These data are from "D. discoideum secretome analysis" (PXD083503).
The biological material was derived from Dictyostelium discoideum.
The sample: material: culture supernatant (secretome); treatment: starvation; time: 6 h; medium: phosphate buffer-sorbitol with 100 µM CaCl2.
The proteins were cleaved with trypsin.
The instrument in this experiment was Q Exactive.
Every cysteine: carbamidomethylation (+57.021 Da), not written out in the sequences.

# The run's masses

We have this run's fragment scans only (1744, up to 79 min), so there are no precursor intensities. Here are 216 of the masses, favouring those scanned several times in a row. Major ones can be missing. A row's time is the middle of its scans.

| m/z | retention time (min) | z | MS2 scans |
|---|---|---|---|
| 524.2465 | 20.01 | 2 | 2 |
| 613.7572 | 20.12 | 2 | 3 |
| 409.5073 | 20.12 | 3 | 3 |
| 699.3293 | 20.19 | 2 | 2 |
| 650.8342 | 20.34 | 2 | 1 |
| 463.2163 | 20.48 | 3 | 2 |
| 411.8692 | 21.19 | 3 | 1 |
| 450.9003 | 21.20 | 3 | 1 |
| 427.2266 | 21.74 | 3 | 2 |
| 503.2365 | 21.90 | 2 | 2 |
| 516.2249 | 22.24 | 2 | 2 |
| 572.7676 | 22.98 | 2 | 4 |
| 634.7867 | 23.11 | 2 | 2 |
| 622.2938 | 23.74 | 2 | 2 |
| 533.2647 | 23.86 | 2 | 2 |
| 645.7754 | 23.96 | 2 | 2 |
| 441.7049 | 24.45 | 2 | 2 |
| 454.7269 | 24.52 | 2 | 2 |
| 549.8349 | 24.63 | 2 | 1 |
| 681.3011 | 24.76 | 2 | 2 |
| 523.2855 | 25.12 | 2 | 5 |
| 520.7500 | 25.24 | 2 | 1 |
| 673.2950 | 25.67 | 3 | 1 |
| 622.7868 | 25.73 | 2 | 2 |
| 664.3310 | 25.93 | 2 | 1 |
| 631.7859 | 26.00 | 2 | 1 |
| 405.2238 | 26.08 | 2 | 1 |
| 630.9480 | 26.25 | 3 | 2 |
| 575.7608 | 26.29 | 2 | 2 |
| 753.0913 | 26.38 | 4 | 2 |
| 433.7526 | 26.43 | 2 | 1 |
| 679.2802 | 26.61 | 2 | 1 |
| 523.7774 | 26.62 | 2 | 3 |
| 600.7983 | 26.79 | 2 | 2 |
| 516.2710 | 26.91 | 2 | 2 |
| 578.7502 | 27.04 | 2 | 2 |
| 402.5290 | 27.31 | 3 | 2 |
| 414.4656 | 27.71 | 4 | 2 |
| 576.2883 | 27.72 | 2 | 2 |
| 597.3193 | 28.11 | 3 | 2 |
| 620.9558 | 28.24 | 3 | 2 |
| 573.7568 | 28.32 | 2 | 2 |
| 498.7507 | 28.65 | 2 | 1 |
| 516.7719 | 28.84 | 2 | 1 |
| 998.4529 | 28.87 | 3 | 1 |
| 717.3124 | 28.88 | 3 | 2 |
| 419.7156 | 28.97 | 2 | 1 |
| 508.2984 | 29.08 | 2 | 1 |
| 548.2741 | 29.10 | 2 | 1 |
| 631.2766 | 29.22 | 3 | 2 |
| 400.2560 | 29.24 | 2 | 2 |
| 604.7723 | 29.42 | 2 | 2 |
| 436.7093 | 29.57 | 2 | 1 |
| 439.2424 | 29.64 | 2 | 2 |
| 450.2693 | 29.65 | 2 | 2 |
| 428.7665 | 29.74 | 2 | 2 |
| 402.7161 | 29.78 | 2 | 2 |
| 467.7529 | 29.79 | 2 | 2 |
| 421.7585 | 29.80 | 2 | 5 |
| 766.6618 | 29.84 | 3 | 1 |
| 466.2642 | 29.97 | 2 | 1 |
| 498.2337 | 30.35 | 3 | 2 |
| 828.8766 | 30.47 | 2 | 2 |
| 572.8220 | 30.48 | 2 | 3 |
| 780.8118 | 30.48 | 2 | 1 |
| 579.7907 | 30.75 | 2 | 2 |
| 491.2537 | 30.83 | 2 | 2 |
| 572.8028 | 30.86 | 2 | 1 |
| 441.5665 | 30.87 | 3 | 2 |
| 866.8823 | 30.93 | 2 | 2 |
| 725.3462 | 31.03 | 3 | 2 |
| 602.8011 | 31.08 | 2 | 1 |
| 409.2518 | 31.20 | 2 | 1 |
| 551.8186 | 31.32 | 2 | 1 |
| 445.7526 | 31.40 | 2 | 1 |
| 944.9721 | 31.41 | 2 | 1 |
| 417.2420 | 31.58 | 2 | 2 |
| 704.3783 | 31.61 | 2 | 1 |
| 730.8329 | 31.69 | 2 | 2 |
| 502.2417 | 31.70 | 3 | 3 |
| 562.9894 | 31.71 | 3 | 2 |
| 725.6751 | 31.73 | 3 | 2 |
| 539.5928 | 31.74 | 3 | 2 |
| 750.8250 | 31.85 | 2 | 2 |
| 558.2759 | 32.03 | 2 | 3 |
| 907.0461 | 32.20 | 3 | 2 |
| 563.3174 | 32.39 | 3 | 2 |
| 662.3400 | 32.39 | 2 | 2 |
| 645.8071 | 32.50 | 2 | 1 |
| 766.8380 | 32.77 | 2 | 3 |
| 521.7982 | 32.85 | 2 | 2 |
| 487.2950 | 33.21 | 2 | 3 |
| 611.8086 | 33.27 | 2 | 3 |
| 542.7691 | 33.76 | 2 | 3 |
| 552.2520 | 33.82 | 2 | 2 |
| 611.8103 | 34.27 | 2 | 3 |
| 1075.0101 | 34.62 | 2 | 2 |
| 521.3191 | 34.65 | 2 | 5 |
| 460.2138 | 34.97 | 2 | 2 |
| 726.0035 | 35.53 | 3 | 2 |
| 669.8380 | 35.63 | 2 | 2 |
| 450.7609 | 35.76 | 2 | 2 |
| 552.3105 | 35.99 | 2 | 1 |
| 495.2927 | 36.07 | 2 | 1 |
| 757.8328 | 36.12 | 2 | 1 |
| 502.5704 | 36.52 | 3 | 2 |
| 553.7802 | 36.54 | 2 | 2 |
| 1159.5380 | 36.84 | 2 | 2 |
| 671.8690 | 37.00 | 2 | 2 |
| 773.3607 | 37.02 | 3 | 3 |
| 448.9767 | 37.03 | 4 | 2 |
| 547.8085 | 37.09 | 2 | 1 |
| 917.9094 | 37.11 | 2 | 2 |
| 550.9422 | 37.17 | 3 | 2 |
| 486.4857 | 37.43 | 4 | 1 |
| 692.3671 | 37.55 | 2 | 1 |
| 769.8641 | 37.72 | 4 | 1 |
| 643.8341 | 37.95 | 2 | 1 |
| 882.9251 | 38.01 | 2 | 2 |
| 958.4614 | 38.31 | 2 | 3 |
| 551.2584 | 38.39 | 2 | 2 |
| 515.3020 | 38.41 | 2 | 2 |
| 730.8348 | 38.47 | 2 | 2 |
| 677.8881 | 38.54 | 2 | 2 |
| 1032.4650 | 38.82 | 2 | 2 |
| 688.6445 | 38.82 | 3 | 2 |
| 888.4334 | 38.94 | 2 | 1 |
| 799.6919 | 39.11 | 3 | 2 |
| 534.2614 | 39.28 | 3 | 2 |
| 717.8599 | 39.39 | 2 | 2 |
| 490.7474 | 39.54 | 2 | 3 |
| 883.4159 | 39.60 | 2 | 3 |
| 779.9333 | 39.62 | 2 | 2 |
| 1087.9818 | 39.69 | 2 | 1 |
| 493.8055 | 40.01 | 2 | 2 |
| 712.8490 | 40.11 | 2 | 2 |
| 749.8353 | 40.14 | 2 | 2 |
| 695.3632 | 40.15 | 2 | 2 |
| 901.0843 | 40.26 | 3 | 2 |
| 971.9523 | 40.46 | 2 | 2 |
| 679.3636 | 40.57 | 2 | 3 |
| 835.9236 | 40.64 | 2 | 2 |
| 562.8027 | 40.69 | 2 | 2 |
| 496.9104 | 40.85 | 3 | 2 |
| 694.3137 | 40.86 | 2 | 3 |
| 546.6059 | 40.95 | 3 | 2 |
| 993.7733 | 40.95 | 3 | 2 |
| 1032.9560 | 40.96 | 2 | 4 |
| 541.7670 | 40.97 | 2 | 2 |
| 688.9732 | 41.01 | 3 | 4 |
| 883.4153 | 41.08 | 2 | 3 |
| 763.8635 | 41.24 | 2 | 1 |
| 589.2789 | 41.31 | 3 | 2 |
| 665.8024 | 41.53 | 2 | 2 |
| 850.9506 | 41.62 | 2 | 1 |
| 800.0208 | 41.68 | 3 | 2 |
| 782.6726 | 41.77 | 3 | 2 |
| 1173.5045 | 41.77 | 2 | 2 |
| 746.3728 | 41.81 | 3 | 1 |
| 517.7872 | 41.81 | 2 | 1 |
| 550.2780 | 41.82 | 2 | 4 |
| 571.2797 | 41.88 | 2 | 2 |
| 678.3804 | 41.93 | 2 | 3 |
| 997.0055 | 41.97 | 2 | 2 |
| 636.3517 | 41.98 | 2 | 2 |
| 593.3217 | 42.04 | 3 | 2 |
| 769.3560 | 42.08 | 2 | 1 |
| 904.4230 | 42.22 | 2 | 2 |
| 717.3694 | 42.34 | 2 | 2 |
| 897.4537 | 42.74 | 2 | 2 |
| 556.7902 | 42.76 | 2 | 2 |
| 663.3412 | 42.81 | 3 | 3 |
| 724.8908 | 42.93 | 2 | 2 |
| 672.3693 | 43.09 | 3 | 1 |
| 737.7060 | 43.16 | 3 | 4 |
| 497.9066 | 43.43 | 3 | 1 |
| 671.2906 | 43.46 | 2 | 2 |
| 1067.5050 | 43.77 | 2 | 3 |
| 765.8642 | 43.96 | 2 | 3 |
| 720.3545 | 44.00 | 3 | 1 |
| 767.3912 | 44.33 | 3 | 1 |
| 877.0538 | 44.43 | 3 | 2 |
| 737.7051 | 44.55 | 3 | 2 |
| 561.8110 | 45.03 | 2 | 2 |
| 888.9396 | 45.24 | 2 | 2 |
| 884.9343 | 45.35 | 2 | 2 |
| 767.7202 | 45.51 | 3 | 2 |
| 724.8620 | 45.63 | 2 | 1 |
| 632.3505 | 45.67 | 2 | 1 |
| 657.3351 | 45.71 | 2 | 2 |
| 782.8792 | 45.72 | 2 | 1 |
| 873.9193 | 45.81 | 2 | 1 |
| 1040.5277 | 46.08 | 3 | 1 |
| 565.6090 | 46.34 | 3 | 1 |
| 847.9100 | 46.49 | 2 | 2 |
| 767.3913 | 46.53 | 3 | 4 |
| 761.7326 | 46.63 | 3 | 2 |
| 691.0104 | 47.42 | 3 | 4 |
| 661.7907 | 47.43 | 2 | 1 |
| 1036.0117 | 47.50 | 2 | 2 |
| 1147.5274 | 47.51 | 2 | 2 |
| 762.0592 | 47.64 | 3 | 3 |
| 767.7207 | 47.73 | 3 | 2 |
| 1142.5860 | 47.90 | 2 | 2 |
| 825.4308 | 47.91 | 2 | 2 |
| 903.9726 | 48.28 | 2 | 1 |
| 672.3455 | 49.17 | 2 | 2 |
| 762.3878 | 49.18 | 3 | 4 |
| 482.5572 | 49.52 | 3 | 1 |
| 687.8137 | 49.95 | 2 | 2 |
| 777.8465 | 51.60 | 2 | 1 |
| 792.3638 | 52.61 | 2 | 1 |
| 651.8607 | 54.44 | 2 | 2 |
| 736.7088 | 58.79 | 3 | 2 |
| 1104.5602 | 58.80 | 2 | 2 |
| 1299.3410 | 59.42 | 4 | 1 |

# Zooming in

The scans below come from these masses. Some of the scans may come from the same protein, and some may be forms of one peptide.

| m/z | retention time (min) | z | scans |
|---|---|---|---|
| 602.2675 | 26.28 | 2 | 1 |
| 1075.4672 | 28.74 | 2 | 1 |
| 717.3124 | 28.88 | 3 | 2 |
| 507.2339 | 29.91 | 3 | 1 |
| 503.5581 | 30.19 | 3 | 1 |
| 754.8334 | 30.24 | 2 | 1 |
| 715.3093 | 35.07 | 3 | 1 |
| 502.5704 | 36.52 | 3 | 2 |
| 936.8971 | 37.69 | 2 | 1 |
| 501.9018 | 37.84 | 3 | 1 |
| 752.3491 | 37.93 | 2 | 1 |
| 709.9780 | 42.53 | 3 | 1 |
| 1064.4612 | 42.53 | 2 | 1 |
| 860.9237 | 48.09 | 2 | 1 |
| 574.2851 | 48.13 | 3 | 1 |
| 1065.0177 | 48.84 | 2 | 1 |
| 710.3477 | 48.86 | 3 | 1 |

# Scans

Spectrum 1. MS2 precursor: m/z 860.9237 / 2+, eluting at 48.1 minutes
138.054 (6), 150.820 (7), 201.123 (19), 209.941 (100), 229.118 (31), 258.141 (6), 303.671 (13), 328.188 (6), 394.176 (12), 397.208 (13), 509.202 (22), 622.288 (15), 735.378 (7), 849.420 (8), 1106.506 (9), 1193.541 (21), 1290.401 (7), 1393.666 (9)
Explained peaks: 394.176 y3+ +CSK; 509.202 y4+ +D; 622.288 y5+ +I; 735.378 y6+ +L; 849.420 y7+ +N; 1106.506 y9+ +EQ; 1193.541 y10+ +S; 1393.666 y12+ +SL; 229.118 b2+ +DL; 328.188 b3+ +V; 397.208 b4-H2O+; 201.123 a2+
Match: DLVSLSEQNLIDCSK, almost certain
Protein: Cysteine proteinase 4 (cprD, P54639)

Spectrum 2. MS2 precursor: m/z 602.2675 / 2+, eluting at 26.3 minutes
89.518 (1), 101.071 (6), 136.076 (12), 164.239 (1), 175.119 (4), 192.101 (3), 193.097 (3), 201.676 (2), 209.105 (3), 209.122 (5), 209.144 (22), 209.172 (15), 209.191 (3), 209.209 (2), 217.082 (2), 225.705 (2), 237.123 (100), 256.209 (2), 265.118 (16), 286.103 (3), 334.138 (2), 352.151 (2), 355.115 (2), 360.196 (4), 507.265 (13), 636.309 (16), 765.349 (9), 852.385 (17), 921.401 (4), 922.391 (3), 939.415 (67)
Explained peaks: 175.119 y1+ +R; 360.196 y3+ +NA; 507.265 y4+ +F; 636.309 y5+ +E; 765.349 y6+ +E; 852.385 y7+ +S; 939.415 y8+ +S; 265.118 b2+ +TY; 352.151 b3+ +S; 921.401 y8-H2O+; 922.391 y8-NH3+; 334.138 b3-H2O+; 237.123 a2+; 217.082 internal-SE; 136.076 imm Y
Match: TYSSEEFNAR, almost certain
Protein: Cysteine proteinase 4 (cprD, P54639)

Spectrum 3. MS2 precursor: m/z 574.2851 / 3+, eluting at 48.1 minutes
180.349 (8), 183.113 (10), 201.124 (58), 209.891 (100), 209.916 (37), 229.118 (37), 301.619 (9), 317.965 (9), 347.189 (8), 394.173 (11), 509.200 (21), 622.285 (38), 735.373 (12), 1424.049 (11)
The same neutral mass as scan 1, in a different charge state and at about the same time. Shared peaks include scan 1's b2+, y3+, y4+, y5+ and y6+.
Explained peaks: 394.173 y3+ +CSK; 509.200 y4+ +D; 622.285 y5+ +I; 735.373 y6+ +L; 229.118 b2+ +DL; 201.124 a2+
Match: DLVSLSEQNLIDCSK, highly likely
Protein: Cysteine proteinase 4 (cprD, P54639)

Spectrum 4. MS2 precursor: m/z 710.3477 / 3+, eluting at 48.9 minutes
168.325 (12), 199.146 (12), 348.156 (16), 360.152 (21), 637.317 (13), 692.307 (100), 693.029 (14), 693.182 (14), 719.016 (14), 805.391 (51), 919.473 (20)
Explained peaks: 692.307 y6+; 805.391 y7+ +I; 637.317 b6+; 348.156 b3-H2O+
Match: TTYLGTPFDGSALIGTEEEK, about even
Protein: Cysteine proteinase 4 (cprD, P54639), if the peptide is right

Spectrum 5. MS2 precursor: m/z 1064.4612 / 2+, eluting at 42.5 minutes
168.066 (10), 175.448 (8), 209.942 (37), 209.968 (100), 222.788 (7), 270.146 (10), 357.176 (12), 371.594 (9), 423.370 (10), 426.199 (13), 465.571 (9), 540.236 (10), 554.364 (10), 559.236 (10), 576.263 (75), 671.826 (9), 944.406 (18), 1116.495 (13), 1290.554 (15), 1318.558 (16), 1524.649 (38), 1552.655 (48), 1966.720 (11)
Explained peaks: 576.263 y6+; 944.406 b8+; 1116.495 b10+ +AT; 1318.558 b12+ +MA; 1552.655 b14+ +SF; 559.236 y6-NH3+; 270.146 internal-PTA; 357.176 internal-PTAS
Match: DRNNNCGIATMASFPTASSN, about even
Protein: Cysteine proteinase 4 (cprD, P54639), if the peptide is right

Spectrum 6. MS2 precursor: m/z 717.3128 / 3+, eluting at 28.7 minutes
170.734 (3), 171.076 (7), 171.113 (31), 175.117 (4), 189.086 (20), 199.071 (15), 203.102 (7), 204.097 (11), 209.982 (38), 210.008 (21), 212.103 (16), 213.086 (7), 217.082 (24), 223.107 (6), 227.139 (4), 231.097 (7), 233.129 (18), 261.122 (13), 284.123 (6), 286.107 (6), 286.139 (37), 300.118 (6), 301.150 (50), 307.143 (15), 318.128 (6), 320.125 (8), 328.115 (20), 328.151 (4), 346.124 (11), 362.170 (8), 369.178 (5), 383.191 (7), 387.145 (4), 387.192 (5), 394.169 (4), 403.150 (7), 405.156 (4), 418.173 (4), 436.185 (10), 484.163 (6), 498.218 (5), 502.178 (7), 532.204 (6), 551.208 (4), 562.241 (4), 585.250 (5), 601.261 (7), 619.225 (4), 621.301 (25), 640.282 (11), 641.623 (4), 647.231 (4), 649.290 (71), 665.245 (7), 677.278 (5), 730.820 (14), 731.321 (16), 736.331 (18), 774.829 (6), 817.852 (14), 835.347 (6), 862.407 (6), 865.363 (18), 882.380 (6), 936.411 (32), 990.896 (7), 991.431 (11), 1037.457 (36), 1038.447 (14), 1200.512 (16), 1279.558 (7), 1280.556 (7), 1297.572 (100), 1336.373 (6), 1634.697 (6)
Explained peaks: 307.143 y2+ +CK; 436.185 y3+ +E; 621.301 y5+ +GK; 736.331 y6+ +D; 865.363 y7+ +E; 936.411 y8+ +A; 1037.457 y9+ +T; 1200.512 y10+ +Y; 1297.572 y11+ +P; 649.290 y11++; 730.820 y12++ +Y; 1634.697 y14+ +SS; 817.852 y14++; 882.380 y15++ +E; 171.113 b2+ +GI; 286.139 b3+ +D; 418.173 y3-H2O+; 1279.558 y11-H2O+; 1280.556 y11-NH3+; 640.282 y11-H2O++; 1038.447 y18-NH3++; 369.178 b4-H2O+; 498.218 b5-H2O+; 585.250 b6-H2O+; 835.347 b8-H2O+; 189.086 internal-DT-CO; 199.071 internal-DT-H2O; 203.102 internal-TE-CO; 213.086 internal-TE-H2O; 217.082 internal-DT; 231.097 internal-TE; 233.129 internal-YP-CO; 261.122 internal-YP; 300.118 internal-TES-H2O; 301.150 internal-DGK; 318.128 internal-TES; 328.115 internal-DTE-H2O; 346.124 internal-DTE; 362.170 internal-PYT; 677.278 internal-PYTAED; 731.321 y12++ isotope
Match: GIDTESSYPYTAEDGKECK, almost certain
Protein: Cysteine proteinase 4 (cprD, P54639)

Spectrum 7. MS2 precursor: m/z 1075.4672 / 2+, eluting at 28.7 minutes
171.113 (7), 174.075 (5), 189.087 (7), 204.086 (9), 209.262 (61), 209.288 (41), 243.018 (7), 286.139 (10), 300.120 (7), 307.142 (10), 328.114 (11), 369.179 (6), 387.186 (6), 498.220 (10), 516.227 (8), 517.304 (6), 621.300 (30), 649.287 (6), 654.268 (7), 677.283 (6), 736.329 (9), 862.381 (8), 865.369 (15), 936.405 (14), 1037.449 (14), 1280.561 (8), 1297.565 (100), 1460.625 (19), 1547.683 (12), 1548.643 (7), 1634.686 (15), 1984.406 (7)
Same neutral mass as scan 6, in a different charge state and at about the same time. The peaks in common include that scan's y5+, y6+, y7+, y8+, y9+, y11+, y11++ and y14+.
Explained peaks: 307.142 y2+ +CK; 621.300 y5+ +GKE; 736.329 y6+ +D; 865.369 y7+ +E; 936.405 y8+ +A; 1037.449 y9+ +T; 1297.565 y11+ +PY; 649.287 y11++; 1460.625 y12+ +Y; 1634.686 y14+ +SS; 171.113 b2+ +GI; 286.139 b3+ +D; 387.186 b4+ +T; 516.227 b5+ +E; 369.179 b4-H2O+; 498.220 b5-H2O+
Match: GIDTESSYPYTAEDGKECK, almost certain
Protein: Cysteine proteinase 4 (cprD, P54639)

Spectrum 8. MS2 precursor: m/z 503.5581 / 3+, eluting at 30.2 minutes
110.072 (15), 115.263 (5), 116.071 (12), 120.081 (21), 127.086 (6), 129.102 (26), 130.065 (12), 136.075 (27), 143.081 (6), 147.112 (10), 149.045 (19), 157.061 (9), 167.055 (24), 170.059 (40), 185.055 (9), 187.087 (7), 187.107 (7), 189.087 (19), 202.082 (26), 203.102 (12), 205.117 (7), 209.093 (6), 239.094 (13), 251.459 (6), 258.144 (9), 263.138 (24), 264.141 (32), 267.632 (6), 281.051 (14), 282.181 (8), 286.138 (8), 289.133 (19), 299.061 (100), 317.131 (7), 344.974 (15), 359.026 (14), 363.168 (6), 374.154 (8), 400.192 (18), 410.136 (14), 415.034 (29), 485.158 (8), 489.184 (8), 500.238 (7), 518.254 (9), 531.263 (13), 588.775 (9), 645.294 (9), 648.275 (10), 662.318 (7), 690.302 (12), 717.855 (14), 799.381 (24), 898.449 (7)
Explained peaks: 147.112 y1+ +K; 662.318 y5+; 799.381 y6+ +H; 400.192 y6++; 898.449 y7+ +V; 531.263 y8++ +Y; 588.775 y9++ +D; 202.082 b2+ +SN; 129.102 y1-H2O+; 645.294 y5-NH3+; 185.055 b2-NH3+; 410.136 internal-MDY; 110.072 imm H; 136.075 imm Y
Match: SNMDYVHQWNSK, almost certain
Protein: Cysteine proteinase 4 (cprD, P54639)

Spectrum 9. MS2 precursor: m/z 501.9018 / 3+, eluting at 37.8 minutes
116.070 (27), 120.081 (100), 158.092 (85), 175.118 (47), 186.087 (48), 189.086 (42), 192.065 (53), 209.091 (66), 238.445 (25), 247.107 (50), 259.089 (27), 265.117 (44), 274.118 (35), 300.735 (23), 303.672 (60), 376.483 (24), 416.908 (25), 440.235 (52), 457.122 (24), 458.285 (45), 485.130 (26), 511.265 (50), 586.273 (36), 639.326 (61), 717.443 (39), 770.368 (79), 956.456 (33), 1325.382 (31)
Explained peaks: 175.118 y1+ +R; 440.235 y3+ +HQ; 511.265 y4+ +A; 639.326 y5+ +Q; 770.368 y6+ +M; 956.456 y7+ +W; 586.273 y9++ +TN; 186.087 b2+ +NA; 158.092 a2+; 120.081 imm F
Match: NAFTNWMQAHQR, almost certain
Protein: Cysteine proteinase 4 (cprD, P54639)

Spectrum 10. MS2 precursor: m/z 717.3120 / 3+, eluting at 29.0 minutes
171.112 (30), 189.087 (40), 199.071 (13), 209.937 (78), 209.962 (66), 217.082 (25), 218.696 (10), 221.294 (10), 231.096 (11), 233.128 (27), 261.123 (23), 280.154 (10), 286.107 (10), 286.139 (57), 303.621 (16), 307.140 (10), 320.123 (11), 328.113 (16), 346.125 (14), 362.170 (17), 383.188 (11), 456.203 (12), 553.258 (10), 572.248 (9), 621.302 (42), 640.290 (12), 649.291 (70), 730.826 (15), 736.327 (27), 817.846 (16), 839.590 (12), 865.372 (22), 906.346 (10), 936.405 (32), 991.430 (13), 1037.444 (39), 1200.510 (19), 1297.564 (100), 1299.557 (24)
The same precursor as scan 6 and at about the same time. Shared peaks include scan 6's y7+, y8+, y9+, y10+, y11+, y11++, y12++ and y14++.
Explained peaks: 307.140 y2+ +CK; 621.302 y5+ +GKE; 736.327 y6+ +D; 865.372 y7+ +E; 936.405 y8+ +A; 1037.444 y9+ +T; 1200.510 y10+ +Y; 1297.564 y11+ +P; 649.291 y11++; 730.826 y12++ +Y; 817.846 y14++ +SS; 171.112 b2+ +GI; 286.139 b3+ +D; 640.290 y11-H2O++; 189.087 internal-DT-CO; 199.071 internal-DT-H2O; 217.082 internal-DT; 231.096 internal-TE; 233.128 internal-YP-CO; 261.123 internal-YP; 328.113 internal-DTE-H2O; 346.125 internal-DTE; 362.170 internal-PYT
Match: GIDTESSYPYTAEDGKECK, almost certain
Protein: Cysteine proteinase 4 (cprD, P54639)

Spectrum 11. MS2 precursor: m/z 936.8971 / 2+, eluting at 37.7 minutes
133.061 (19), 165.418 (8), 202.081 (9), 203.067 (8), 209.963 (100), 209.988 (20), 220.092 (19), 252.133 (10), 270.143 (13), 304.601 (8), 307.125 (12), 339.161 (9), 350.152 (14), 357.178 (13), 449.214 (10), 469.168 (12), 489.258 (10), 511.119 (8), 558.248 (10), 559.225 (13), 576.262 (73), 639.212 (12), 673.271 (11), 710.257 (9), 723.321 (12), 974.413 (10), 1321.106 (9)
Explained peaks: 133.061 y1+ +N; 220.092 y2+ +S; 307.125 y3+ +S; 576.262 y6+ +PTA; 673.271 b6+; 202.081 y2-H2O+; 203.067 y2-NH3+; 558.248 y6-H2O+; 252.133 internal-PTA-H2O; 270.143 internal-PTA; 357.178 internal-PTAS
Match: NNNCGIATM(+15.99)ASFPTASSN, highly likely
Protein: Cysteine proteinase 4 (cprD, P54639)

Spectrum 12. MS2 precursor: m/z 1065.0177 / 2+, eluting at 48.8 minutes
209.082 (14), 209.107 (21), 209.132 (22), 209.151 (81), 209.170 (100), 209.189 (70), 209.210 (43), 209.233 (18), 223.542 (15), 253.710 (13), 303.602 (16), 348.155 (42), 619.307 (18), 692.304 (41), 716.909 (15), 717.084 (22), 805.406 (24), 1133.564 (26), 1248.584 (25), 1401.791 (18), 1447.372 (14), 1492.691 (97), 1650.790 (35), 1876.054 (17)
Explained peaks: 692.304 y6+; 805.406 y7+ +I; 1133.564 y11+; 1248.584 y12+ +D; 1492.691 y14+ +PF; 1650.790 y16+ +GT; 348.155 b3-H2O+; 619.307 b6-H2O+
Match: TTYLGTPFDGSALIGTEEEK, highly likely
Protein: Cysteine proteinase 4 (cprD, P54639)

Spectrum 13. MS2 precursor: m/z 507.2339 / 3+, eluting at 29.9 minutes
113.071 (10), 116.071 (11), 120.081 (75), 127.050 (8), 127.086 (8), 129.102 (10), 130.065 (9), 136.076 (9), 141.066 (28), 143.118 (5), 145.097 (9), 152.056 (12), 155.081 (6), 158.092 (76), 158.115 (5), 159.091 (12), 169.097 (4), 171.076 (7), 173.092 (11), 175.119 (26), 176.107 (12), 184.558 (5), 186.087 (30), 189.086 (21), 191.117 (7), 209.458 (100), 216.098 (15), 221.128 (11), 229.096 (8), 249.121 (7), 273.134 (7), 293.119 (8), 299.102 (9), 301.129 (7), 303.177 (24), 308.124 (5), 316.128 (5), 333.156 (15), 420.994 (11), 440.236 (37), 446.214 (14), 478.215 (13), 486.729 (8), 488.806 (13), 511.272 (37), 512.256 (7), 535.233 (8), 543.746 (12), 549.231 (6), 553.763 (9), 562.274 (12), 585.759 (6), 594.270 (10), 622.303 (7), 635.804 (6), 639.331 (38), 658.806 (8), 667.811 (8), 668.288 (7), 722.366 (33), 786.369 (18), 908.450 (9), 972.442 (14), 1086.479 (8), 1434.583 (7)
Compared with scan 9, this peptide measures about 16.00 Da heavier. Recurring here: scan 9's b2+, y1+, y3+, y4+ and y5+. Shifted by that mass, divided by the ion's charge: that scan's y6+ to 786.369, y7+ to 972.442, y9++ to 594.270.
Explained peaks: 175.119 y1+ +R; 303.177 y2+ +Q; 440.236 y3+ +H; 511.272 y4+ +A; 639.331 y5+ +Q; 786.369 y6+ +M(+15.99); 972.442 y7+ +W; 486.729 y7++; 1086.479 y8+ +N; 543.746 y8++; 594.270 y9++ +T; 667.811 y10++ +F; 186.087 b2+ +NA; 333.156 b3+ +F; 622.303 y5-NH3+; 722.366 y6-CH4SO+; 908.450 y7-CH4SO+; 478.215 y7-NH3++; 535.233 y8-NH3++; 562.274 y9-CH4SO++; 585.759 y9-NH3++; 635.804 y10-CH4SO++; 658.806 y10-H2O++; 316.128 b3-NH3+; 158.092 a2+; 216.098 internal-TN; 221.128 internal-FT-CO; 249.121 internal-FT; 273.134 internal-NW-CO; 301.129 internal-NW; 120.081 imm F; 159.091 imm W
Match: NAFTNWM(+15.99)QAHQR, almost certain
Protein: Cysteine proteinase 4 (cprD, P54639)

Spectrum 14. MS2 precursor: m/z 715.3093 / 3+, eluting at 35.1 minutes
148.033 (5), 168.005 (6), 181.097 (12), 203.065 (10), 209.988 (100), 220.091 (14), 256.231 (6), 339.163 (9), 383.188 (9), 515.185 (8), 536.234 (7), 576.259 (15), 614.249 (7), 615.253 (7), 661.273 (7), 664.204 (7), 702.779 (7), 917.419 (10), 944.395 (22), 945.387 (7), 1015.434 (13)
Compared with scan 11, the neutral mass is about 271.13 Da heavier. Shared peaks include that scan's y2+ and y6+. Shifted by that mass: scan 11's b6+ to 944.395 (b8+ here).
Explained peaks: 220.091 y2+ +SN; 576.259 y6+; 944.395 b8+; 1015.434 b9+ +A; 203.065 y2-NH3+; 702.779 b13-NH3++
Match: DRNNNCGIATM(+15.99)ASFPTASSN, about even
Protein: Cysteine proteinase 4 (cprD, P54639), if the peptide is right

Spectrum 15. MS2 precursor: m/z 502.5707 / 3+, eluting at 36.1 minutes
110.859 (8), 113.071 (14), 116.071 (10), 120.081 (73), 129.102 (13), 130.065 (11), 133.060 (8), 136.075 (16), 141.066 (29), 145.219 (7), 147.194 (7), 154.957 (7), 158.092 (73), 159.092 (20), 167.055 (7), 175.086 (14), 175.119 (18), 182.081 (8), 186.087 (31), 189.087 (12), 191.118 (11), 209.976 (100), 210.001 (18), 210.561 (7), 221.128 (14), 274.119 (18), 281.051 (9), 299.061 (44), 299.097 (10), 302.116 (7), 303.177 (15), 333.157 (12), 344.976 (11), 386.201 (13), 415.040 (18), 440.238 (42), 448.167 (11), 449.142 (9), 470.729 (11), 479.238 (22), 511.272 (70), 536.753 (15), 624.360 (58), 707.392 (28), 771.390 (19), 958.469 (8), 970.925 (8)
Explained peaks: 175.119 y1+ +R; 303.177 y2+ +Q; 440.238 y3+ +H; 511.272 y4+ +A; 186.087 b2+ +NA; 333.157 b3+ +F; 158.092 a2+; 120.081 imm F; 159.092 imm W
Match: NAFTNWMQAHQR picked at isotope +2, almost certain
Protein: Cysteine proteinase 4 (cprD, P54639)

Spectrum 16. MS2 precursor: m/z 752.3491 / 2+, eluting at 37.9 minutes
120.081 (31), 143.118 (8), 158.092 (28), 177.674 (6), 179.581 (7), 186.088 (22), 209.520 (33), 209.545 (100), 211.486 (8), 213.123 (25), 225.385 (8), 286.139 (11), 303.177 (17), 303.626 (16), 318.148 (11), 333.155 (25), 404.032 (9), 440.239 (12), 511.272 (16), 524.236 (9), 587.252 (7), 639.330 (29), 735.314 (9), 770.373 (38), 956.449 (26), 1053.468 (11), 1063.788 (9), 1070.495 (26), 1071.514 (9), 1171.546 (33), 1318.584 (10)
The same neutral mass as scan 9, at another charge and at about the same time. The peaks in common include that scan's b2+, y3+, y4+, y5+, y6+ and y7+.
Explained peaks: 303.177 y2+ +QR; 440.239 y3+ +H; 511.272 y4+ +A; 639.330 y5+ +Q; 770.373 y6+ +M; 956.449 y7+ +W; 1070.495 y8+ +N; 1171.546 y9+ +T; 186.088 b2+ +NA; 333.155 b3+ +F; 1053.468 y8-NH3+; 158.092 a2+; 120.081 imm F
Match: NAFTNWMQAHQR, almost certain
Protein: Cysteine proteinase 4 (cprD, P54639)

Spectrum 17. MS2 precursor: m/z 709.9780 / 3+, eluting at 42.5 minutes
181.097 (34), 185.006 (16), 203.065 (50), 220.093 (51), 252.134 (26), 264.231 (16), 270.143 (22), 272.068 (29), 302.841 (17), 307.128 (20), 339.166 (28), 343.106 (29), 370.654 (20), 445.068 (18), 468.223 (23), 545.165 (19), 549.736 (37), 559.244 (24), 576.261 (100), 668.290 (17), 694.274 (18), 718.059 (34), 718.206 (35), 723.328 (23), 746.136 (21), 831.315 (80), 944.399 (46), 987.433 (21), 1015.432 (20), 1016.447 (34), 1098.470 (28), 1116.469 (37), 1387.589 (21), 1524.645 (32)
Compared with scan 11, the neutral mass is about 255.13 Da heavier. The peaks in common include scan 11's y2+, y3+ and y6+.
Explained peaks: 220.093 y2+ +SN; 307.128 y3+ +S; 576.261 y6+ +PTA; 723.328 y7+ +F; 831.315 b7+; 944.399 b8+ +I; 1015.432 b9+ +A; 1116.469 b10+ +T; 203.065 y2-NH3+; 1098.470 b10-H2O+; 549.736 b10-H2O++; 1387.589 b13-H2O+; 252.134 internal-PTA-H2O; 270.143 internal-PTA
Match: DRNNNCGIATMASFPTASSN, highly likely
Protein: Cysteine proteinase 4 (cprD, P54639)

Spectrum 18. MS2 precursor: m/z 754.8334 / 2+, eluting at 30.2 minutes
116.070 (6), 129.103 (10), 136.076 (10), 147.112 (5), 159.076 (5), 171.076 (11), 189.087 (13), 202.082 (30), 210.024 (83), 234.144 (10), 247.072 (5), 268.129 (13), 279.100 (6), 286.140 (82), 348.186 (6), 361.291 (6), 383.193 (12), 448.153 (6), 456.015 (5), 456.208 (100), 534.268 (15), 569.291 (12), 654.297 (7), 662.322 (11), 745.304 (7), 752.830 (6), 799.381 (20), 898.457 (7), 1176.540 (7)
Same neutral mass as scan 8, at another charge and at about the same time. The peaks in common include scan 8's b2+, y1+, y5+, y6+ and y7+.
Explained peaks: 147.112 y1+ +K; 234.144 y2+ +S; 348.186 y3+ +N; 534.268 y4+ +W; 662.322 y5+ +Q; 799.381 y6+ +H; 898.457 y7+ +V; 1176.540 y9+ +DY; 654.297 y10++ +M; 202.082 b2+ +SN; 448.153 b4+ +MD; 129.103 y1-H2O+; 136.076 imm Y
Match: SNMDYVHQWNSK, almost certain
Protein: Cysteine proteinase 4 (cprD, P54639)

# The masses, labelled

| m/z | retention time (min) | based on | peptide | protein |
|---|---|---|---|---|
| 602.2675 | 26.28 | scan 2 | TYSSEEFNAR | cprD |
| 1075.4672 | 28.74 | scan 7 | GIDTESSYPYTAEDGKECK | cprD |
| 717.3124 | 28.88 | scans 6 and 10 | GIDTESSYPYTAEDGKECK | cprD |
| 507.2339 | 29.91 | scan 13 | NAFTNWM(+15.99)QAHQR | cprD |
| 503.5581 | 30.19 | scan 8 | SNMDYVHQWNSK | cprD |
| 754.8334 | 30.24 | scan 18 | SNMDYVHQWNSK | cprD |
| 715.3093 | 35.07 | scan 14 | DRNNNCGIATM(+15.99)ASFPTASSN (uncertain) | cprD, if the peptide is right |
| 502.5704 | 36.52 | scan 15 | NAFTNWMQAHQR picked at isotope +2 | cprD |
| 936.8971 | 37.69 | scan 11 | NNNCGIATM(+15.99)ASFPTASSN | cprD |
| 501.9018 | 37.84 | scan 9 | NAFTNWMQAHQR | cprD |
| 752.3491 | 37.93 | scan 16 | NAFTNWMQAHQR | cprD |
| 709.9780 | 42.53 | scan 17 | DRNNNCGIATMASFPTASSN | cprD |
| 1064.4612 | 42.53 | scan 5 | DRNNNCGIATMASFPTASSN (uncertain) | cprD, if the peptide is right |
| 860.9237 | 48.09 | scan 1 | DLVSLSEQNLIDCSK | cprD |
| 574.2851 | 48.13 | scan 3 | DLVSLSEQNLIDCSK | cprD |
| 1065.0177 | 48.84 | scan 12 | TTYLGTPFDGSALIGTEEEK | cprD |
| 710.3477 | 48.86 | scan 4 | TTYLGTPFDGSALIGTEEEK (uncertain) | cprD, if the peptide is right |

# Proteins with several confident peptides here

- Scans 1, 2, 3, 6, 7, 8, 9, 10, 11, 12, 13, 15, 16, 17 and 18: 8 peptides of Cysteine proteinase 4 (cprD, P54639). These scans cover residues 28-49, 55-66, 87-106, 157-171, 195-213 and 423-442 of its 442 residues. Scans 4, 5 and 14 may belong here too.